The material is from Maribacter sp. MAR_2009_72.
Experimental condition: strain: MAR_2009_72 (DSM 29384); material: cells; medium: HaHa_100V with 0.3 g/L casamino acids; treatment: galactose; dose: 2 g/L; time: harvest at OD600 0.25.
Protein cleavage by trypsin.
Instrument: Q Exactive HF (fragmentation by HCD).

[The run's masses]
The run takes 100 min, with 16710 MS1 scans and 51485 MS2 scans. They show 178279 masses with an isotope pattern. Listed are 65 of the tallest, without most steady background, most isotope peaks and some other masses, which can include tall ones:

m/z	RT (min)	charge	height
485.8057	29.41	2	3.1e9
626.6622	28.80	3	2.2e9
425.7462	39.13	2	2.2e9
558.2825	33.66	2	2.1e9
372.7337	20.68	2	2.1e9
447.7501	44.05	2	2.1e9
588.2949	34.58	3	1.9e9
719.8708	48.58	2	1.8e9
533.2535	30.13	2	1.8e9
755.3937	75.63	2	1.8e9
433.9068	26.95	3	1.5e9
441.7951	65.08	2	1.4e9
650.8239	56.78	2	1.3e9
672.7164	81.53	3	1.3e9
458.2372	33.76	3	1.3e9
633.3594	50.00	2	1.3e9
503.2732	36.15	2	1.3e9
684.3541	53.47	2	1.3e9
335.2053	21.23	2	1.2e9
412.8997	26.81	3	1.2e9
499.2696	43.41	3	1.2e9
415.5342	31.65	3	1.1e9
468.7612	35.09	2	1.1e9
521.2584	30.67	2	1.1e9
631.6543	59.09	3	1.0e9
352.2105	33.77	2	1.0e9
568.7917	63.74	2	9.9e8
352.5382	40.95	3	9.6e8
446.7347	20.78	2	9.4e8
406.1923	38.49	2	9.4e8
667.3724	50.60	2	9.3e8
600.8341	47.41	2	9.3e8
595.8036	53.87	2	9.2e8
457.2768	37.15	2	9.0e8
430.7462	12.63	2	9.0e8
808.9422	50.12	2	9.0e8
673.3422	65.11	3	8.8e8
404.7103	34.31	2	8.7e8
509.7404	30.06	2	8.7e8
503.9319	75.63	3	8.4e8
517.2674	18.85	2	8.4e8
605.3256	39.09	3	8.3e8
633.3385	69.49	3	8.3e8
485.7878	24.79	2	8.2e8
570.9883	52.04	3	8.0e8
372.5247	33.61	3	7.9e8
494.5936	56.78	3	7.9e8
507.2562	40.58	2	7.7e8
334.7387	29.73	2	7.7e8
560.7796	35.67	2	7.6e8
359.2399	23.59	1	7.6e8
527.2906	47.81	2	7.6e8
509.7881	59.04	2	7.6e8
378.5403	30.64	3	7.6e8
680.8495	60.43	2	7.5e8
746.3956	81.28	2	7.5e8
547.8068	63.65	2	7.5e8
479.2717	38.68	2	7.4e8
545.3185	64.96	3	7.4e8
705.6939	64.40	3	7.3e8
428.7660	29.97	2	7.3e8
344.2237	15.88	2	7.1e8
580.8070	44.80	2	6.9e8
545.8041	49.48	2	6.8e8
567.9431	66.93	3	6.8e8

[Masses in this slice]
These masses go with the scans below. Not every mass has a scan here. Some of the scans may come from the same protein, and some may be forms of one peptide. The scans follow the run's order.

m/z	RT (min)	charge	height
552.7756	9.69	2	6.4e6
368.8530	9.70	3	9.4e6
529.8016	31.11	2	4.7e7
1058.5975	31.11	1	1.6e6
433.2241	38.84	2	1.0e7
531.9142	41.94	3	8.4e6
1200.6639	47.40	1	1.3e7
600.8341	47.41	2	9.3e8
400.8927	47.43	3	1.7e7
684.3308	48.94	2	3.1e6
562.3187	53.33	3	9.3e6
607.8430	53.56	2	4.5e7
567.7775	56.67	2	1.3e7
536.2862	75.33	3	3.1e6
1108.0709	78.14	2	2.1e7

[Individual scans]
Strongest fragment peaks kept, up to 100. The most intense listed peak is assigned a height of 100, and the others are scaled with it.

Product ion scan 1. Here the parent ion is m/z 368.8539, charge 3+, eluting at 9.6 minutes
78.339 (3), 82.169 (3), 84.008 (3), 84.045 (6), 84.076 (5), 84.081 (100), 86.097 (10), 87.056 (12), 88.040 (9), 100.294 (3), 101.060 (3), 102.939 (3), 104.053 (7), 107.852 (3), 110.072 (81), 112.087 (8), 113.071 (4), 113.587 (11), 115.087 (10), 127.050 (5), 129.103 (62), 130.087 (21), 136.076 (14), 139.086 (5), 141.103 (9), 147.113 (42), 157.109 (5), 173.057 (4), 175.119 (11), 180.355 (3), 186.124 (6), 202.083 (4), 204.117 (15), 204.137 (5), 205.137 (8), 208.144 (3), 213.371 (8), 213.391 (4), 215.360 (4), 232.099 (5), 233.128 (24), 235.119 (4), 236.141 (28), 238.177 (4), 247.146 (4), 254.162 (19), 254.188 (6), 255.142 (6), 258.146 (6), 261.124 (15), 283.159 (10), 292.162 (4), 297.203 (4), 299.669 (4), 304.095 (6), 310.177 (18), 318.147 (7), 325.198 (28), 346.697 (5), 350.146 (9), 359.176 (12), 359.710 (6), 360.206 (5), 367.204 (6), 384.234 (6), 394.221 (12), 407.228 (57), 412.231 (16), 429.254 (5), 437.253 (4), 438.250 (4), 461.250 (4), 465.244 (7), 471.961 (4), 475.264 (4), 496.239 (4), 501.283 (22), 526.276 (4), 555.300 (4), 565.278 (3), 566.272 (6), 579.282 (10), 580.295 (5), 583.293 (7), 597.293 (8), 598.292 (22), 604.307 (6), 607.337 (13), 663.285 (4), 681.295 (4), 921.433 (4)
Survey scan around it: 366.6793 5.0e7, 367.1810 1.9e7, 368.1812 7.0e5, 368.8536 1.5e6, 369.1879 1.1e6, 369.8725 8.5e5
Possible identities:
- RPASNGDPYK, probability 99%
Source protein: glutamine synthetase (SAMN05192545_2334, A0ABY0UMP6, Maribacter dokdonensis)
Matched peaks: y1 at 147.113; y2 at 310.177; y3 at 407.228; y3^2 at 204.117; y5 at 579.282; b2 at 254.162; b3 at 325.198; b4 at 412.231; b5 at 526.276; b6 at 583.293; y1-H2O at 129.103; y1-NH3 at 130.087; b4-H2O at 394.221; b6-H2O at 565.278; b6-NH3 at 566.272; b7-NH3 at 681.295; a3 at 297.203; a4 at 384.234; a6 at 555.300; Imm-K-NH3 at 84.081; Imm-N at 87.056; Imm-D at 88.040; Imm-R-NH3 at 112.087; Imm-Y at 136.076

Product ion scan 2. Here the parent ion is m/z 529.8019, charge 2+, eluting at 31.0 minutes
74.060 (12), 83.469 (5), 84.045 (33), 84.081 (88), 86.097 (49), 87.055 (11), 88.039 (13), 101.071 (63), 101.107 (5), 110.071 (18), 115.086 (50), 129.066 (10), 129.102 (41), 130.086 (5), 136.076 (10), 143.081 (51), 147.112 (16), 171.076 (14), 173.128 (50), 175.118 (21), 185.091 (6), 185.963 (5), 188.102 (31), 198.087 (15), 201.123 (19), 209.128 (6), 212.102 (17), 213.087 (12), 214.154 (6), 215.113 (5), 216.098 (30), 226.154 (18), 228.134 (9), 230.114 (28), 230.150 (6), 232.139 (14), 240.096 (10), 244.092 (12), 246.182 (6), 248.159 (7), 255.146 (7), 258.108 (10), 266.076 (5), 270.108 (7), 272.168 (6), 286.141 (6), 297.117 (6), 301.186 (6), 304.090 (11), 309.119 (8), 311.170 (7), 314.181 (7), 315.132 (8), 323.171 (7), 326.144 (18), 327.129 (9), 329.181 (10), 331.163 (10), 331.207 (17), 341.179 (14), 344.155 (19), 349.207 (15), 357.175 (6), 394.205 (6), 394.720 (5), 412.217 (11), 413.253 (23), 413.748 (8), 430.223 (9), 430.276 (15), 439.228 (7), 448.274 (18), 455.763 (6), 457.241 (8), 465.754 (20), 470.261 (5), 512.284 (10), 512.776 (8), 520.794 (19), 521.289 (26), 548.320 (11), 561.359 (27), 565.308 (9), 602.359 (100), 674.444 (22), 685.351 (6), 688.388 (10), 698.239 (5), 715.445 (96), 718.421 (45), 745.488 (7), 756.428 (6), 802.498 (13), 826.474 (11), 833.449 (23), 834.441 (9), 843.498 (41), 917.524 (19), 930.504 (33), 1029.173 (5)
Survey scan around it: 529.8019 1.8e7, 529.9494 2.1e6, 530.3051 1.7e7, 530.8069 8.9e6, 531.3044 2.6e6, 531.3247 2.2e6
Possible identities:
- NTQLATVVGR, probability 99%
Matched peaks: y1 at 175.118; y2 at 232.139; y3 at 331.207; y4 at 430.276; y6 at 602.359; y7 at 715.445; y8 at 843.498; b2 at 216.098; b3 at 344.155; b4 at 457.241; y2-NH3 at 215.113; y3-NH3 at 314.181; y4-NH3 at 413.253; y8-NH3 at 826.474; b2-H2O at 198.087; b3-H2O at 326.144; b3-NH3 at 327.129; b4-H2O at 439.228; a1 at 87.055; a2 at 188.102; parent-H2O^2 at 520.794; parent-NH3^2 at 521.289; Imm-T at 74.060; Imm-Q-NH3 at 84.045; Imm-L/I at 86.097; Imm-Q at 101.071

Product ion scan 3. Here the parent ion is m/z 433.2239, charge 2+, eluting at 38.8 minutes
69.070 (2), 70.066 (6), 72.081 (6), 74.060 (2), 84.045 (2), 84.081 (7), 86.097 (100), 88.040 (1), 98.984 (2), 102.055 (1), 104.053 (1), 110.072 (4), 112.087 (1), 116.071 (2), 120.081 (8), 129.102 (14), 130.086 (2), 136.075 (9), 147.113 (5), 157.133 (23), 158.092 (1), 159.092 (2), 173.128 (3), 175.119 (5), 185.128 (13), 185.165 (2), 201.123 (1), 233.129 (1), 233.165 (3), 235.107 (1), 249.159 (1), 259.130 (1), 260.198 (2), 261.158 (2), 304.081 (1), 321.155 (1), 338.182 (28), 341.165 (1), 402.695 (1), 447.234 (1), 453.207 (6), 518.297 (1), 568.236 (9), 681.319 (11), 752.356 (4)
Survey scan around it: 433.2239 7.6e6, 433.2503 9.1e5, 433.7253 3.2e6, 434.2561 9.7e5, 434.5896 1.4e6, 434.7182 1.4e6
Possible identities:
- LAIDDYR, probability 99%
Matched peaks: y1 at 175.119; y2 at 338.182; y3 at 453.207; y4 at 568.236; y5 at 681.319; y5^2 at 341.165; y6 at 752.356; b2 at 185.128; y1-NH3 at 158.092; y2-NH3 at 321.155; a2 at 157.133; Imm-L/I at 86.097; Imm-D at 88.040; Imm-R-NH3 at 112.087; Imm-Y at 136.075

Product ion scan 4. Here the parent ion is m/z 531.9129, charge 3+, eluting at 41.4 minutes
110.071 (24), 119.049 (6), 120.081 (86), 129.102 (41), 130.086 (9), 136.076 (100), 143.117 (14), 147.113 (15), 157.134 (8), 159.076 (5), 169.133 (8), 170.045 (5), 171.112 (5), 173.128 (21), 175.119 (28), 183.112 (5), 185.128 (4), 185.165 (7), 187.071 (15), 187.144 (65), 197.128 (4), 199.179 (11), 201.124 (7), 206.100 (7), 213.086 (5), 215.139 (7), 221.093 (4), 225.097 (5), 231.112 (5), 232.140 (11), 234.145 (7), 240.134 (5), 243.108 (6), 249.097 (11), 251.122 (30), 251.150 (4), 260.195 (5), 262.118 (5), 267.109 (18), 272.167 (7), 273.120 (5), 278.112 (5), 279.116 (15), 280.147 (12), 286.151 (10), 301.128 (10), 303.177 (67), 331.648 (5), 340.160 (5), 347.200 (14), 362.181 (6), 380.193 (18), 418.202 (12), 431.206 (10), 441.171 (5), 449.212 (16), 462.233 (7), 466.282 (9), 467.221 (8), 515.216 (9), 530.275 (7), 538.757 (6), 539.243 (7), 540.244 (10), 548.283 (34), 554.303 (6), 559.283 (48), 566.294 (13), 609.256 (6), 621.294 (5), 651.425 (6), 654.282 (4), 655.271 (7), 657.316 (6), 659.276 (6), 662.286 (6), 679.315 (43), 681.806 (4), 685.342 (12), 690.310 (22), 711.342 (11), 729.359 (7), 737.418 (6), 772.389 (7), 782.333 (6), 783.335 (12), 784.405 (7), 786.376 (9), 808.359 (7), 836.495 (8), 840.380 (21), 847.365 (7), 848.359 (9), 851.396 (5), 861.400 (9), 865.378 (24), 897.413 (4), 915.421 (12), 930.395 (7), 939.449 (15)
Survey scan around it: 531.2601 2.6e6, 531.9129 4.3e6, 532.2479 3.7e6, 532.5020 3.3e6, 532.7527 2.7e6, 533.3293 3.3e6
Possible identities:
- EHISVYGEFNDQR, probability 99%
Source protein: glutamine synthetase (SAMN05192545_2334, A0ABY0UMP6, Maribacter dokdonensis)
Matched peaks: y1 at 175.119; y2 at 303.177; y3 at 418.202; y5 at 679.315; y5^2 at 340.160; y6 at 808.359; y7 at 865.378; b2 at 267.109; b3 at 380.193; b4 at 467.221; b5 at 566.294; b6 at 729.359; b7 at 786.376; b8 at 915.421; y2-NH3 at 286.151; y4-NH3 at 515.216; y5-NH3 at 662.286; y5-NH3^2 at 331.648; y7-H2O at 847.365; y7-NH3 at 848.359; b2-H2O at 249.097; b3-H2O at 362.181; b4-H2O at 449.212; b5-H2O at 548.283; b6-H2O at 711.342; b8-H2O at 897.413; int GE-CO at 159.076; int IS-CO at 173.128; int IS-H2O at 183.112; int GE at 187.071; int IS at 201.124; int YG at 221.093; int HI at 251.150; int FN at 262.118; Imm-H at 110.071; Imm-F at 120.081; Imm-Y at 136.076

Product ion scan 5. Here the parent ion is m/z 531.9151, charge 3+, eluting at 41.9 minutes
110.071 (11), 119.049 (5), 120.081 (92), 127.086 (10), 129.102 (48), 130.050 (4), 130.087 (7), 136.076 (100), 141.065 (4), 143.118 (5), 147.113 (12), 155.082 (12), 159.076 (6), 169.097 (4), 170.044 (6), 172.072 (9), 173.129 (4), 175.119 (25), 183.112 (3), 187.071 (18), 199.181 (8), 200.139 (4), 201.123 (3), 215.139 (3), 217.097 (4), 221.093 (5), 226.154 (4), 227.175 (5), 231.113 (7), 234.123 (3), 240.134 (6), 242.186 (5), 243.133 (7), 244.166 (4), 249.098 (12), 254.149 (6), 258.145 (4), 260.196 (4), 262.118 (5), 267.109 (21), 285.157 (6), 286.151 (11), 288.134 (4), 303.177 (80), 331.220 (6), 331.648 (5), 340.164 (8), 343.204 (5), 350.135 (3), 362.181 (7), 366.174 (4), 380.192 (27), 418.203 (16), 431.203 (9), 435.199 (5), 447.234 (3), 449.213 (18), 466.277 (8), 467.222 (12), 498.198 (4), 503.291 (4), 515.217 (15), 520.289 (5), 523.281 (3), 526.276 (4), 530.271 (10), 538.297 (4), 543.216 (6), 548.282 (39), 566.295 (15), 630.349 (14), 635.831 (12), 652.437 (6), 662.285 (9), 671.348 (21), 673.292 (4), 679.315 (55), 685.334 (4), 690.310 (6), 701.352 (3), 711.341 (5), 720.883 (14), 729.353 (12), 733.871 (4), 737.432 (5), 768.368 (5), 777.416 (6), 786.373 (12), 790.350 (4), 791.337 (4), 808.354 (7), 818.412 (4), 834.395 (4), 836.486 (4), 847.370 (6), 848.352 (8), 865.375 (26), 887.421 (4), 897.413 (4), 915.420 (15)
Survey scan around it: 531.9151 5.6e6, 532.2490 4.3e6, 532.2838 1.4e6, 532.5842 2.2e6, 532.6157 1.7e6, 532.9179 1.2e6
Same precursor as scan 4. Recurring here: scan 4's b8, y1, y2, y3, y5, y5^2, y6 and y7.
Possible identities:
- EHISVYGEFNDQR, probability 99%
Source protein: glutamine synthetase (SAMN05192545_2334, A0ABY0UMP6, Maribacter dokdonensis)
Matched peaks: y1 at 175.119; y2 at 303.177; y3 at 418.203; y5 at 679.315; y5^2 at 340.164; y6 at 808.354; y7 at 865.375; b2 at 267.109; b3 at 380.192; b4 at 467.222; b5 at 566.295; b6 at 729.353; b7 at 786.373; b8 at 915.420; y2-NH3 at 286.151; y4-NH3 at 515.217; y5-NH3 at 662.285; y5-NH3^2 at 331.648; y6-H2O at 790.350; y6-NH3 at 791.337; y7-H2O at 847.370; y7-NH3 at 848.352; b2-H2O at 249.098; b3-H2O at 362.181; b4-H2O at 449.213; b5-H2O at 548.282; b6-H2O at 711.341; b7-H2O at 768.368; b8-H2O at 897.413; a5 at 538.297; a8 at 887.421; int GE-CO at 159.076; int IS-CO at 173.129; int IS-H2O at 183.112; int GE at 187.071; int IS at 201.123; int YG at 221.093; int FN-CO at 234.123; int FN at 262.118; int YGE at 350.135; Imm-H at 110.071; Imm-F at 120.081; Imm-Y at 136.076

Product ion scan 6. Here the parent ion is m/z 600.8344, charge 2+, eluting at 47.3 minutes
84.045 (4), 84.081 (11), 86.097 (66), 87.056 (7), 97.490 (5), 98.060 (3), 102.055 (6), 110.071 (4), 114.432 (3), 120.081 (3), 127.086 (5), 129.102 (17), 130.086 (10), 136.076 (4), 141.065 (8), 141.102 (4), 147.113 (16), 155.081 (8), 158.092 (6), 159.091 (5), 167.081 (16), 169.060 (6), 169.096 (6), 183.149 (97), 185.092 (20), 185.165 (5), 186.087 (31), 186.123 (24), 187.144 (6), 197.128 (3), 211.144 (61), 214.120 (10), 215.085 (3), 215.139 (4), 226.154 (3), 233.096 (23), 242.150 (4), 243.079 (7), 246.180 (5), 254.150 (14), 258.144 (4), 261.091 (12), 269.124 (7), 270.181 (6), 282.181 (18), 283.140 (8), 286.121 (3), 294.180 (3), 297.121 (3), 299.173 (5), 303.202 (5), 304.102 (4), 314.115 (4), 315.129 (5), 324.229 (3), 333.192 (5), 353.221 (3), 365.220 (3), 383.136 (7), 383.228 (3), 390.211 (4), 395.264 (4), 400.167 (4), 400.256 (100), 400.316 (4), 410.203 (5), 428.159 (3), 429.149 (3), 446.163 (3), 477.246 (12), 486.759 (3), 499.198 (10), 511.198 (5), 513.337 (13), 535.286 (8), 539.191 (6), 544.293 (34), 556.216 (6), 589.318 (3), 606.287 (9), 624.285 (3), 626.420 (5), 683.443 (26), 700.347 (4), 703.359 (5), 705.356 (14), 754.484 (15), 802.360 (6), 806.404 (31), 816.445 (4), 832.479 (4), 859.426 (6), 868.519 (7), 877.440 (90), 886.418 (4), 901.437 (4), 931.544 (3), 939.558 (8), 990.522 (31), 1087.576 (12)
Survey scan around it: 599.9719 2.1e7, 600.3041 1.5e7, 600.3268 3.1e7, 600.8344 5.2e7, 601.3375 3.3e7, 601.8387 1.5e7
Possible identities:
- IPIATVESGWK, probability 99%
Source protein: glutamine synthetase (SAMN05192545_2334, A0ABY0UMP6, Maribacter dokdonensis)
Matched peaks: y1 at 147.113; y2 at 333.192; y3 at 390.211; y4 at 477.246; y5 at 606.287; y6 at 705.356; y7 at 806.404; y8 at 877.440; y9 at 990.522; y10 at 1087.576; y10^2 at 544.293; b2 at 211.144; b3 at 324.229; b4 at 395.264; y1-H2O at 129.102; y1-NH3 at 130.086; y8-H2O at 859.426; y9-H2O^2 at 486.759; y10-H2O^2 at 535.286; a2 at 183.149; int PIA at 282.181; int PIAT at 383.228; Imm-E-H2O at 84.045; Imm-K-NH3 at 84.081; Imm-L/I at 86.097; Imm-E at 102.055; Imm-W at 159.091

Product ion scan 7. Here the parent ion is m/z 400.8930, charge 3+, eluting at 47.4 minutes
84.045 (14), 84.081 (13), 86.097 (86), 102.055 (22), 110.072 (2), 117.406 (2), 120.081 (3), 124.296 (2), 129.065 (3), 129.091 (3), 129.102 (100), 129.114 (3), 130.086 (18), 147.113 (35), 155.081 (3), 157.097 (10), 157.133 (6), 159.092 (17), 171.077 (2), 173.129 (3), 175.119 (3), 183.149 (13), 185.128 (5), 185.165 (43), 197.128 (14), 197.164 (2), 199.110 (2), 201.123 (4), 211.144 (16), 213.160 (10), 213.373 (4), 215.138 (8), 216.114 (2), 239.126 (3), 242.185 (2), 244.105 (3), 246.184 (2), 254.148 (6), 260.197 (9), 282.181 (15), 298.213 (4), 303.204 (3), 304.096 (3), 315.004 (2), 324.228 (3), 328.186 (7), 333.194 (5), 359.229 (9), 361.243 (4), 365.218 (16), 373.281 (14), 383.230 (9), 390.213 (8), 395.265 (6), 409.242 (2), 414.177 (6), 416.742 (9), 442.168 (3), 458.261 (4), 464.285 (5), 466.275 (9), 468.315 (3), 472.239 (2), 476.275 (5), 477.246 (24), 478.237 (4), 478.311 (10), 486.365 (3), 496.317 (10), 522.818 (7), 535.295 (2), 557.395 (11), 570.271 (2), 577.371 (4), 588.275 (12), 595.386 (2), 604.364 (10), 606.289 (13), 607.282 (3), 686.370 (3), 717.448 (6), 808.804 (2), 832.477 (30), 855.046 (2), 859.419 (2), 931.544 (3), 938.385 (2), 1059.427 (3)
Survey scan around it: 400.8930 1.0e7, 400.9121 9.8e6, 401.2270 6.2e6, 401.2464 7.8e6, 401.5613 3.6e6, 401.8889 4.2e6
The same neutral mass as scan 6, at another charge and at about the same time. The peaks in common include scan 6's b2, b3, b4, y1, y2, y3, y4 and y5.
Possible identities:
- IPIATVESGWK, probability 99%
Source protein: glutamine synthetase (SAMN05192545_2334, A0ABY0UMP6, Maribacter dokdonensis)
Matched peaks: y1 at 147.113; y2 at 333.194; y3 at 390.213; y4 at 477.246; y4^2 at 239.126; y5 at 606.289; b2 at 211.144; b3 at 324.228; b4 at 395.265; b5 at 496.317; b6 at 595.386; y1-H2O at 129.102; y1-NH3 at 130.086; y5-H2O at 588.275; y10-H2O^2 at 535.295; b6-H2O at 577.371; a2 at 183.149; a5 at 468.315; int PIA at 282.181; int PIAT at 383.230; Imm-E-H2O at 84.045; Imm-K-NH3 at 84.081; Imm-L/I at 86.097; Imm-E at 102.055; Imm-W at 159.092
Probable second peptide in the scan: GVLVDIKDTIK (3+, m/z 400.91): b2 at 157.097; y2 at 260.197; y3 at 361.243; y4 at 476.275; y5 at 604.364; y6 at 717.448; y7 at 832.477; y8 at 931.544

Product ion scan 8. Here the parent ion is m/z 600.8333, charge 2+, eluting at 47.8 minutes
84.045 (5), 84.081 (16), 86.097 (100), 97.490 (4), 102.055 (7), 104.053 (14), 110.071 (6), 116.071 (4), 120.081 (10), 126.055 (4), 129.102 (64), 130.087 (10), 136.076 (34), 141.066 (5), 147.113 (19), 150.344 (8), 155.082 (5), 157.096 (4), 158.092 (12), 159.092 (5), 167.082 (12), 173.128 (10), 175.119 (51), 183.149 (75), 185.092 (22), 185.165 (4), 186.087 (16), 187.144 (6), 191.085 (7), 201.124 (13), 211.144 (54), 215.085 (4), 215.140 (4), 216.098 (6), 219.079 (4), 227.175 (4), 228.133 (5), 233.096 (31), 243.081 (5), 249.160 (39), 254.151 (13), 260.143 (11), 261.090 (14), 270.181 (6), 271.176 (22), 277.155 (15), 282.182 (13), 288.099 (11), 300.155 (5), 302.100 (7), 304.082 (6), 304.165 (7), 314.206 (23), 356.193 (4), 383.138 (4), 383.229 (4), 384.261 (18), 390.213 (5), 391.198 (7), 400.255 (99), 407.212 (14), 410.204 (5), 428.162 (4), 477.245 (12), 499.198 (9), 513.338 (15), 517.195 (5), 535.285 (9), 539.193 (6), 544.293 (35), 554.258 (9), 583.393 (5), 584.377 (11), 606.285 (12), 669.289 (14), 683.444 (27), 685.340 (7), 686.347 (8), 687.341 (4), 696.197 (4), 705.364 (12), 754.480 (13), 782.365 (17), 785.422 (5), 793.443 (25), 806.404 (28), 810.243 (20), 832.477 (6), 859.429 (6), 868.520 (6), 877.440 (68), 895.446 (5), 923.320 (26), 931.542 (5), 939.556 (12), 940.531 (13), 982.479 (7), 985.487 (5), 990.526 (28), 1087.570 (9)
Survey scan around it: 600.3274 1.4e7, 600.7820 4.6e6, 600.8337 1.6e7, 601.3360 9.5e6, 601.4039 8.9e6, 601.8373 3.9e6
The same precursor as scan 6. Recurring here: that scan's y4, y5, y6, y7, y8, y9, y10 and y10^2.
Possible identities:
- IPIATVESGWK, probability 99%
Source protein: glutamine synthetase (SAMN05192545_2334, A0ABY0UMP6, Maribacter dokdonensis)
Matched peaks: y1 at 147.113; y3 at 390.213; y4 at 477.245; y5 at 606.285; y6 at 705.364; y7 at 806.404; y8 at 877.440; y9 at 990.526; y10 at 1087.570; y10^2 at 544.293; b2 at 211.144; y1-H2O at 129.102; y1-NH3 at 130.087; y6-H2O at 687.341; y8-H2O at 859.429; y10-H2O^2 at 535.285; b8-H2O at 793.443; a2 at 183.149; int PIA at 282.182; int PIAT at 383.229; Imm-E-H2O at 84.045; Imm-K-NH3 at 84.081; Imm-L/I at 86.097; Imm-E at 102.055; Imm-W at 159.092
Probable second peptide in the scan: MSSIIDYTDR (2+, m/z 600.78): y1 at 175.119; b2 at 219.079; y4 at 554.258; y6 at 782.365; y7 at 895.446; y8 at 982.479

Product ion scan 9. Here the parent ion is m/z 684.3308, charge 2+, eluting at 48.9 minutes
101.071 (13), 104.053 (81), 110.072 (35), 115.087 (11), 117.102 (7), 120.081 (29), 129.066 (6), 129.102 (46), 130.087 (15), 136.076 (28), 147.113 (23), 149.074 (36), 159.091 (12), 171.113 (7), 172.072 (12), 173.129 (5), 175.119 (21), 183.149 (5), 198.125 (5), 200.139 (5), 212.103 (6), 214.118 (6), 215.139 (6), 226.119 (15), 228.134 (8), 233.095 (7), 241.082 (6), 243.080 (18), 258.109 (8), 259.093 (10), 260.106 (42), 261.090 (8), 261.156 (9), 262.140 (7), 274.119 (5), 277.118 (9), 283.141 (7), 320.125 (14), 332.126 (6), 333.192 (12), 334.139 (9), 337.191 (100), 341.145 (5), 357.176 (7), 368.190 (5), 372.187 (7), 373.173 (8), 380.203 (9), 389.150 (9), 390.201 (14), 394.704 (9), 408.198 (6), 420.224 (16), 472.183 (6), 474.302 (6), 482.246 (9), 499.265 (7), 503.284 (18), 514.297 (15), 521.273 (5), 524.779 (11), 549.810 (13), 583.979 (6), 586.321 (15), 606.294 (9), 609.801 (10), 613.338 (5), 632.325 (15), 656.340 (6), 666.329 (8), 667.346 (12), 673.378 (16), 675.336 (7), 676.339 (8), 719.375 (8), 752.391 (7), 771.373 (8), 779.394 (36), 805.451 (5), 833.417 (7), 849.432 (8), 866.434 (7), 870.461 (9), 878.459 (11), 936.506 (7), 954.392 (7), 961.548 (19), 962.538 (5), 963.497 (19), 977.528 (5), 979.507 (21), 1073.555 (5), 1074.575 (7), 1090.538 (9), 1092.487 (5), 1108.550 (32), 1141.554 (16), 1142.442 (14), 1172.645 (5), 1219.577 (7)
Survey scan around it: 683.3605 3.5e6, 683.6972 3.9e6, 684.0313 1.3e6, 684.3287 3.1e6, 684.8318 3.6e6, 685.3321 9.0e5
Possible identities:
- MQETVFELQDK, probability 99%
Matched peaks: y1 at 147.113; y2 at 262.140; y3 at 390.201; y4 at 503.284; y5 at 632.325; y6 at 779.394; y7 at 878.459; y8 at 979.507; y9 at 1108.550; b2 at 260.106; b3 at 389.150; y1-H2O at 129.102; y1-NH3 at 130.087; y3-H2O at 372.187; y3-NH3 at 373.173; y9-H2O at 1090.538; y10-NH3 at 1219.577; y10-H2O^2 at 609.801; b2-NH3 at 243.080; b4-H2O at 472.183; int LQD at 357.176; Imm-Q at 101.071; Imm-M at 104.053; Imm-F at 120.081

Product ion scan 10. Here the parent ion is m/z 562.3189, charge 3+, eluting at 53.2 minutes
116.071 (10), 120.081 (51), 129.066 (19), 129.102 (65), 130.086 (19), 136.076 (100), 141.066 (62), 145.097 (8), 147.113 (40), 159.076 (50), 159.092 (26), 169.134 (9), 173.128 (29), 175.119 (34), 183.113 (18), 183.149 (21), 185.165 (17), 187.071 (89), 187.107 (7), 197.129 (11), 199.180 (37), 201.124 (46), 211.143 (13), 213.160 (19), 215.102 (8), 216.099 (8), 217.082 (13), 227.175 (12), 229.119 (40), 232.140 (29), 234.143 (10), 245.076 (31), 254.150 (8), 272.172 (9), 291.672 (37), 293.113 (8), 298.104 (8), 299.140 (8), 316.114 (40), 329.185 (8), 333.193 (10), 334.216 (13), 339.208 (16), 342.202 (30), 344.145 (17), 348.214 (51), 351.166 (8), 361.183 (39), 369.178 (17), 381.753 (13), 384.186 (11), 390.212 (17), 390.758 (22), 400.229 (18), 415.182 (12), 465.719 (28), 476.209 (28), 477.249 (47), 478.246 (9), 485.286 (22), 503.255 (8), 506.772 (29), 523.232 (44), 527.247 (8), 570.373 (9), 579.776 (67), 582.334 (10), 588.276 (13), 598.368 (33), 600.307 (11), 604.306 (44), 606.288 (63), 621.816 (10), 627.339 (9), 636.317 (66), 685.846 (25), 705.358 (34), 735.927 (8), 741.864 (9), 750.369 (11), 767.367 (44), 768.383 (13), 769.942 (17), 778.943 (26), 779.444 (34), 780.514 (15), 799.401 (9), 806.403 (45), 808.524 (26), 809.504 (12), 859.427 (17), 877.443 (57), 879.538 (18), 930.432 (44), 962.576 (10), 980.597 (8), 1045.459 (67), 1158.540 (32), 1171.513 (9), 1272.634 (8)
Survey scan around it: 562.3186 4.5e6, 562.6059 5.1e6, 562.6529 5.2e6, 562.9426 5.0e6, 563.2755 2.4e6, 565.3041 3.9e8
Relative to scan 7, the neutral mass is about 484.28 Da heavier. Recurring here: scan 7's y1, y2, y3, y4 and y5. Moved by the same mass: that scan's b4 to 879.538 (b9 here), b5 to 980.597 (b10 here).
Possible identities:
- GASIRIPIATVESGWK, probability 99%
Source protein: glutamine synthetase (SAMN05192545_2334, A0ABY0UMP6, Maribacter dokdonensis)
Matched peaks: y1 at 147.113; y2 at 333.193; y3 at 390.212; y4 at 477.249; y5 at 606.288; y6 at 705.358; y7 at 806.403; y8 at 877.443; y14^2 at 778.943; b2 at 129.066; b3 at 216.099; b4 at 329.185; b5 at 485.286; b6 at 598.368; b7^2 at 348.214; b9 at 879.538; b10 at 980.597; y1-H2O at 129.102; y1-NH3 at 130.086; y5-H2O at 588.276; y8-H2O at 859.427; y14-H2O^2 at 769.942; b5-H2O^2 at 234.143; b7-H2O^2 at 339.208; b10-H2O at 962.576; a6 at 570.373; Imm-W at 159.092; y14^2+i at 779.444

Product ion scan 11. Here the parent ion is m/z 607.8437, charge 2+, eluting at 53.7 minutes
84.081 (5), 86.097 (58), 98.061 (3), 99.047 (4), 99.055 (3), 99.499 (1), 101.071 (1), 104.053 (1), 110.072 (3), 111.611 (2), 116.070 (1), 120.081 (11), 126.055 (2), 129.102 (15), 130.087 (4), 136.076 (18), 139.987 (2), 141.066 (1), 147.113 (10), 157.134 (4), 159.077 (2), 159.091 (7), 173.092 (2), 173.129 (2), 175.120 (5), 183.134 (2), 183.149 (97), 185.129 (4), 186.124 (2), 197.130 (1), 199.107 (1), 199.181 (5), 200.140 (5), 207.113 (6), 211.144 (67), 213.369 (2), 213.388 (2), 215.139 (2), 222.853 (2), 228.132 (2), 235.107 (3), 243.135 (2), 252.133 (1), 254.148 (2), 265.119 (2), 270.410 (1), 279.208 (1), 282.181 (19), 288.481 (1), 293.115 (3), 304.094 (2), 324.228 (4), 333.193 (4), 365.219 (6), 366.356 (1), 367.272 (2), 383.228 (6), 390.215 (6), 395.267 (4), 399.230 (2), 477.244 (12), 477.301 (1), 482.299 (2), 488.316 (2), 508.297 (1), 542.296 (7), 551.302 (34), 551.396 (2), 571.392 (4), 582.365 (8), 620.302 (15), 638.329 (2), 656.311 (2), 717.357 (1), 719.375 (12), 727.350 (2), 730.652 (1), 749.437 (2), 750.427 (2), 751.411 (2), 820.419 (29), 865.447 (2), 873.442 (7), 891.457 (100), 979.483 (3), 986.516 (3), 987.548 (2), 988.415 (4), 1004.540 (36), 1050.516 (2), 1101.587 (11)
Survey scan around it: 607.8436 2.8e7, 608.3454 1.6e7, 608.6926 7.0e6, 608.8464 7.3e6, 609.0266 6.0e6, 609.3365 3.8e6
Relative to scan 7, this peptide measures about 14.02 Da heavier. The peaks in common include scan 7's b2, b3, b4, y1, y2, y3 and y4. Moved by the same mass: scan 7's y5 to 620.302.
Possible identities:
- IPIATVE(me)SGWK, probability 90%
Source protein: glutamine synthetase (SAMN05192545_2334, A0ABY0UMP6, Maribacter dokdonensis)
Matched peaks: y1 at 147.113; y2 at 333.193; y3 at 390.215; y4 at 477.244; y5 at 620.302; y6 at 719.375; y7 at 820.419; y8 at 891.457; y9 at 1004.540; y10 at 1101.587; y10^2 at 551.302; b2 at 211.144; b3 at 324.228; b4 at 395.267; y1-H2O at 129.102; y1-NH3 at 130.087; y8-H2O at 873.442; y10-H2O^2 at 542.296; a2 at 183.149; a4 at 367.272; int IA-CO at 157.134; int AT at 173.092; int IA at 185.129; int VE(me)-CO at 215.139; int VE(me) at 243.135; int PIA at 282.181; int PIAT at 383.228; int PIATV at 482.299; Imm-K-NH3 at 84.081; Imm-L/I at 86.097; Imm-W at 159.091

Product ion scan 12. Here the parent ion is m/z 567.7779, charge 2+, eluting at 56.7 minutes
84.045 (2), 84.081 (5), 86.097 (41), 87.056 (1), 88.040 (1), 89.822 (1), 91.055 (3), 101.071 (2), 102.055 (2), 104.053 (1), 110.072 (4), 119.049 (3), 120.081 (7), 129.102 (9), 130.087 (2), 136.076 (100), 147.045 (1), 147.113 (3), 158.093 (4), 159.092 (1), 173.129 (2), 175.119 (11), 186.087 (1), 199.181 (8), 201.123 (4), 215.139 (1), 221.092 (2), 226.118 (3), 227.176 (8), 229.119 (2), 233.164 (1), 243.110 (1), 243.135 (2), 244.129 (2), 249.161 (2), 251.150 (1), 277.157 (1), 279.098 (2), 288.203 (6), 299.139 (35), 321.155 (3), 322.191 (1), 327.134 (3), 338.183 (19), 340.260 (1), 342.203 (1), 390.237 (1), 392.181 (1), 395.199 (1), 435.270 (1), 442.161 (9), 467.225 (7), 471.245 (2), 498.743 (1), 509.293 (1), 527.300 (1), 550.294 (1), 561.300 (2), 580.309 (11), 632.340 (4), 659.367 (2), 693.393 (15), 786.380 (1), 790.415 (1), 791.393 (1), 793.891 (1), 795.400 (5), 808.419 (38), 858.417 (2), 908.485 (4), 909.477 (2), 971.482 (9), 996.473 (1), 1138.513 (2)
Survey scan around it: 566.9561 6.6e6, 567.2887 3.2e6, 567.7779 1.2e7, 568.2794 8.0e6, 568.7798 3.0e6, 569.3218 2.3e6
Possible identities:
- YYDLLEYR, probability 99%
Matched peaks: y1 at 175.119; y2 at 338.183; y3 at 467.225; y4 at 580.309; y5 at 693.393; y6 at 808.419; y7 at 971.482; b2 at 327.134; b3 at 442.161; y1-NH3 at 158.093; y2-NH3 at 321.155; y6-H2O at 790.415; y6-NH3 at 791.393; a2 at 299.139; int LL-CO at 199.181; int DL-CO at 201.123; int LE-CO at 215.139; int LL at 227.176; int DL at 229.119; int LE at 243.135; int YD at 279.098; int DLL at 342.203; int YDL at 392.181; int DLLE at 471.245; Imm-E-H2O at 84.045; Imm-L/I at 86.097; Imm-D at 88.040; Imm-E at 102.055; Imm-Y at 136.076

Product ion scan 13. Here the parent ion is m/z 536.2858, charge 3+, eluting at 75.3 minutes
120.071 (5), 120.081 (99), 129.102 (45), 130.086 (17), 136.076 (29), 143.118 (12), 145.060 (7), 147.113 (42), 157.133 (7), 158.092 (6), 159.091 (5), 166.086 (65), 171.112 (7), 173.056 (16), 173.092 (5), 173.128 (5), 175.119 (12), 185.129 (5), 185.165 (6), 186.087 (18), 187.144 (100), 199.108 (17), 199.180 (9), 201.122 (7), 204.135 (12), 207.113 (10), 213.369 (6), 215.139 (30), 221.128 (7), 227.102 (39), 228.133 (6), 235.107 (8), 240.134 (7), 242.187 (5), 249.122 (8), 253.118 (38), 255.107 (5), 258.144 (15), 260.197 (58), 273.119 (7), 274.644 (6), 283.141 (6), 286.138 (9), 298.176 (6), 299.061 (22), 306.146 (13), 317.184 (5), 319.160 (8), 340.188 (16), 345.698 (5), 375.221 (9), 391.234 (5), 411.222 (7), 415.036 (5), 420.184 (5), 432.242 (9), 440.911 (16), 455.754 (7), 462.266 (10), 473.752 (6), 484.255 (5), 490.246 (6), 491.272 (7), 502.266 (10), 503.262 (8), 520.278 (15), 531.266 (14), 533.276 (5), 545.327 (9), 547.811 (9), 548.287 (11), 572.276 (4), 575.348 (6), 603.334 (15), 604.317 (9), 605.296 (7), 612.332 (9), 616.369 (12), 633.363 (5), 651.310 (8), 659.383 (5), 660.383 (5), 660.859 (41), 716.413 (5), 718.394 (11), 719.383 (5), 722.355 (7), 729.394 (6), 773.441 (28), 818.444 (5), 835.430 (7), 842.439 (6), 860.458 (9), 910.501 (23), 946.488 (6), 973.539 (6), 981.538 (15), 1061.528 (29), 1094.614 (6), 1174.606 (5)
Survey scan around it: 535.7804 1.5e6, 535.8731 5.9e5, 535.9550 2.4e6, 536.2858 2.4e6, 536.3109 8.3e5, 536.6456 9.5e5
Possible identities:
- DGLPEIAHGIIDDLK with an M+1 precursor, probability 99%
Matched peaks: y1 at 147.113; y2 at 260.197; y3 at 375.221; y4 at 490.246; y5 at 603.334; y6 at 716.413; y7 at 773.441; y8 at 910.501; y8^2 at 455.754; y9 at 981.538; y9^2 at 491.272; y10 at 1094.614; y10^2 at 547.811; y11^2 at 612.332; y12^2 at 660.859; y12^3 at 440.911; b2 at 173.056; b3 at 286.138; b10^2 at 502.266; y1-H2O at 129.102; y1-NH3 at 130.086; y2-H2O at 242.187; a2 at 145.060; a3 at 258.144; int LPE at 340.188; int PEIA at 411.222

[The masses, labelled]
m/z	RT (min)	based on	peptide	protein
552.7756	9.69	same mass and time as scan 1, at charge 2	RPASNGDPYK	glutamine synthetase (A0ABY0UMP6)
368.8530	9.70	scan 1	RPASNGDPYK	glutamine synthetase (A0ABY0UMP6)
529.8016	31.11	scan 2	NTQLATVVGR	-
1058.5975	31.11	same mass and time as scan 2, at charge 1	NTQLATVVGR	-
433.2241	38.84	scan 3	LAIDDYR	-
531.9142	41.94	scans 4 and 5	EHISVYGEFNDQR	glutamine synthetase (A0ABY0UMP6)
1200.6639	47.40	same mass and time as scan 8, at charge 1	IPIATVESGWK	glutamine synthetase (A0ABY0UMP6)
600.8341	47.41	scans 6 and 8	IPIATVESGWK	glutamine synthetase (A0ABY0UMP6)
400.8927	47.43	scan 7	IPIATVESGWK	glutamine synthetase (A0ABY0UMP6)
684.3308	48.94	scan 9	MQETVFELQDK	-
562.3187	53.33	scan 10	GASIRIPIATVESGWK	glutamine synthetase (A0ABY0UMP6)
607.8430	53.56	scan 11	IPIATVE(me)SGWK	glutamine synthetase (A0ABY0UMP6)
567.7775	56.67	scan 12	YYDLLEYR	-
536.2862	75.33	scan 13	DGLPEIAHGIIDDLK with an M+1 precursor	-
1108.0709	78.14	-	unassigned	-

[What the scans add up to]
- Scans 1, 4, 5, 6, 7, 8, 10 and 11: 4 peptides of glutamine synthetase (SAMN05192545_2334, A0ABY0UMP6, Maribacter dokdonensis). These scans cover residues 260-272, 293-308 and 315-324 of its 338 residues.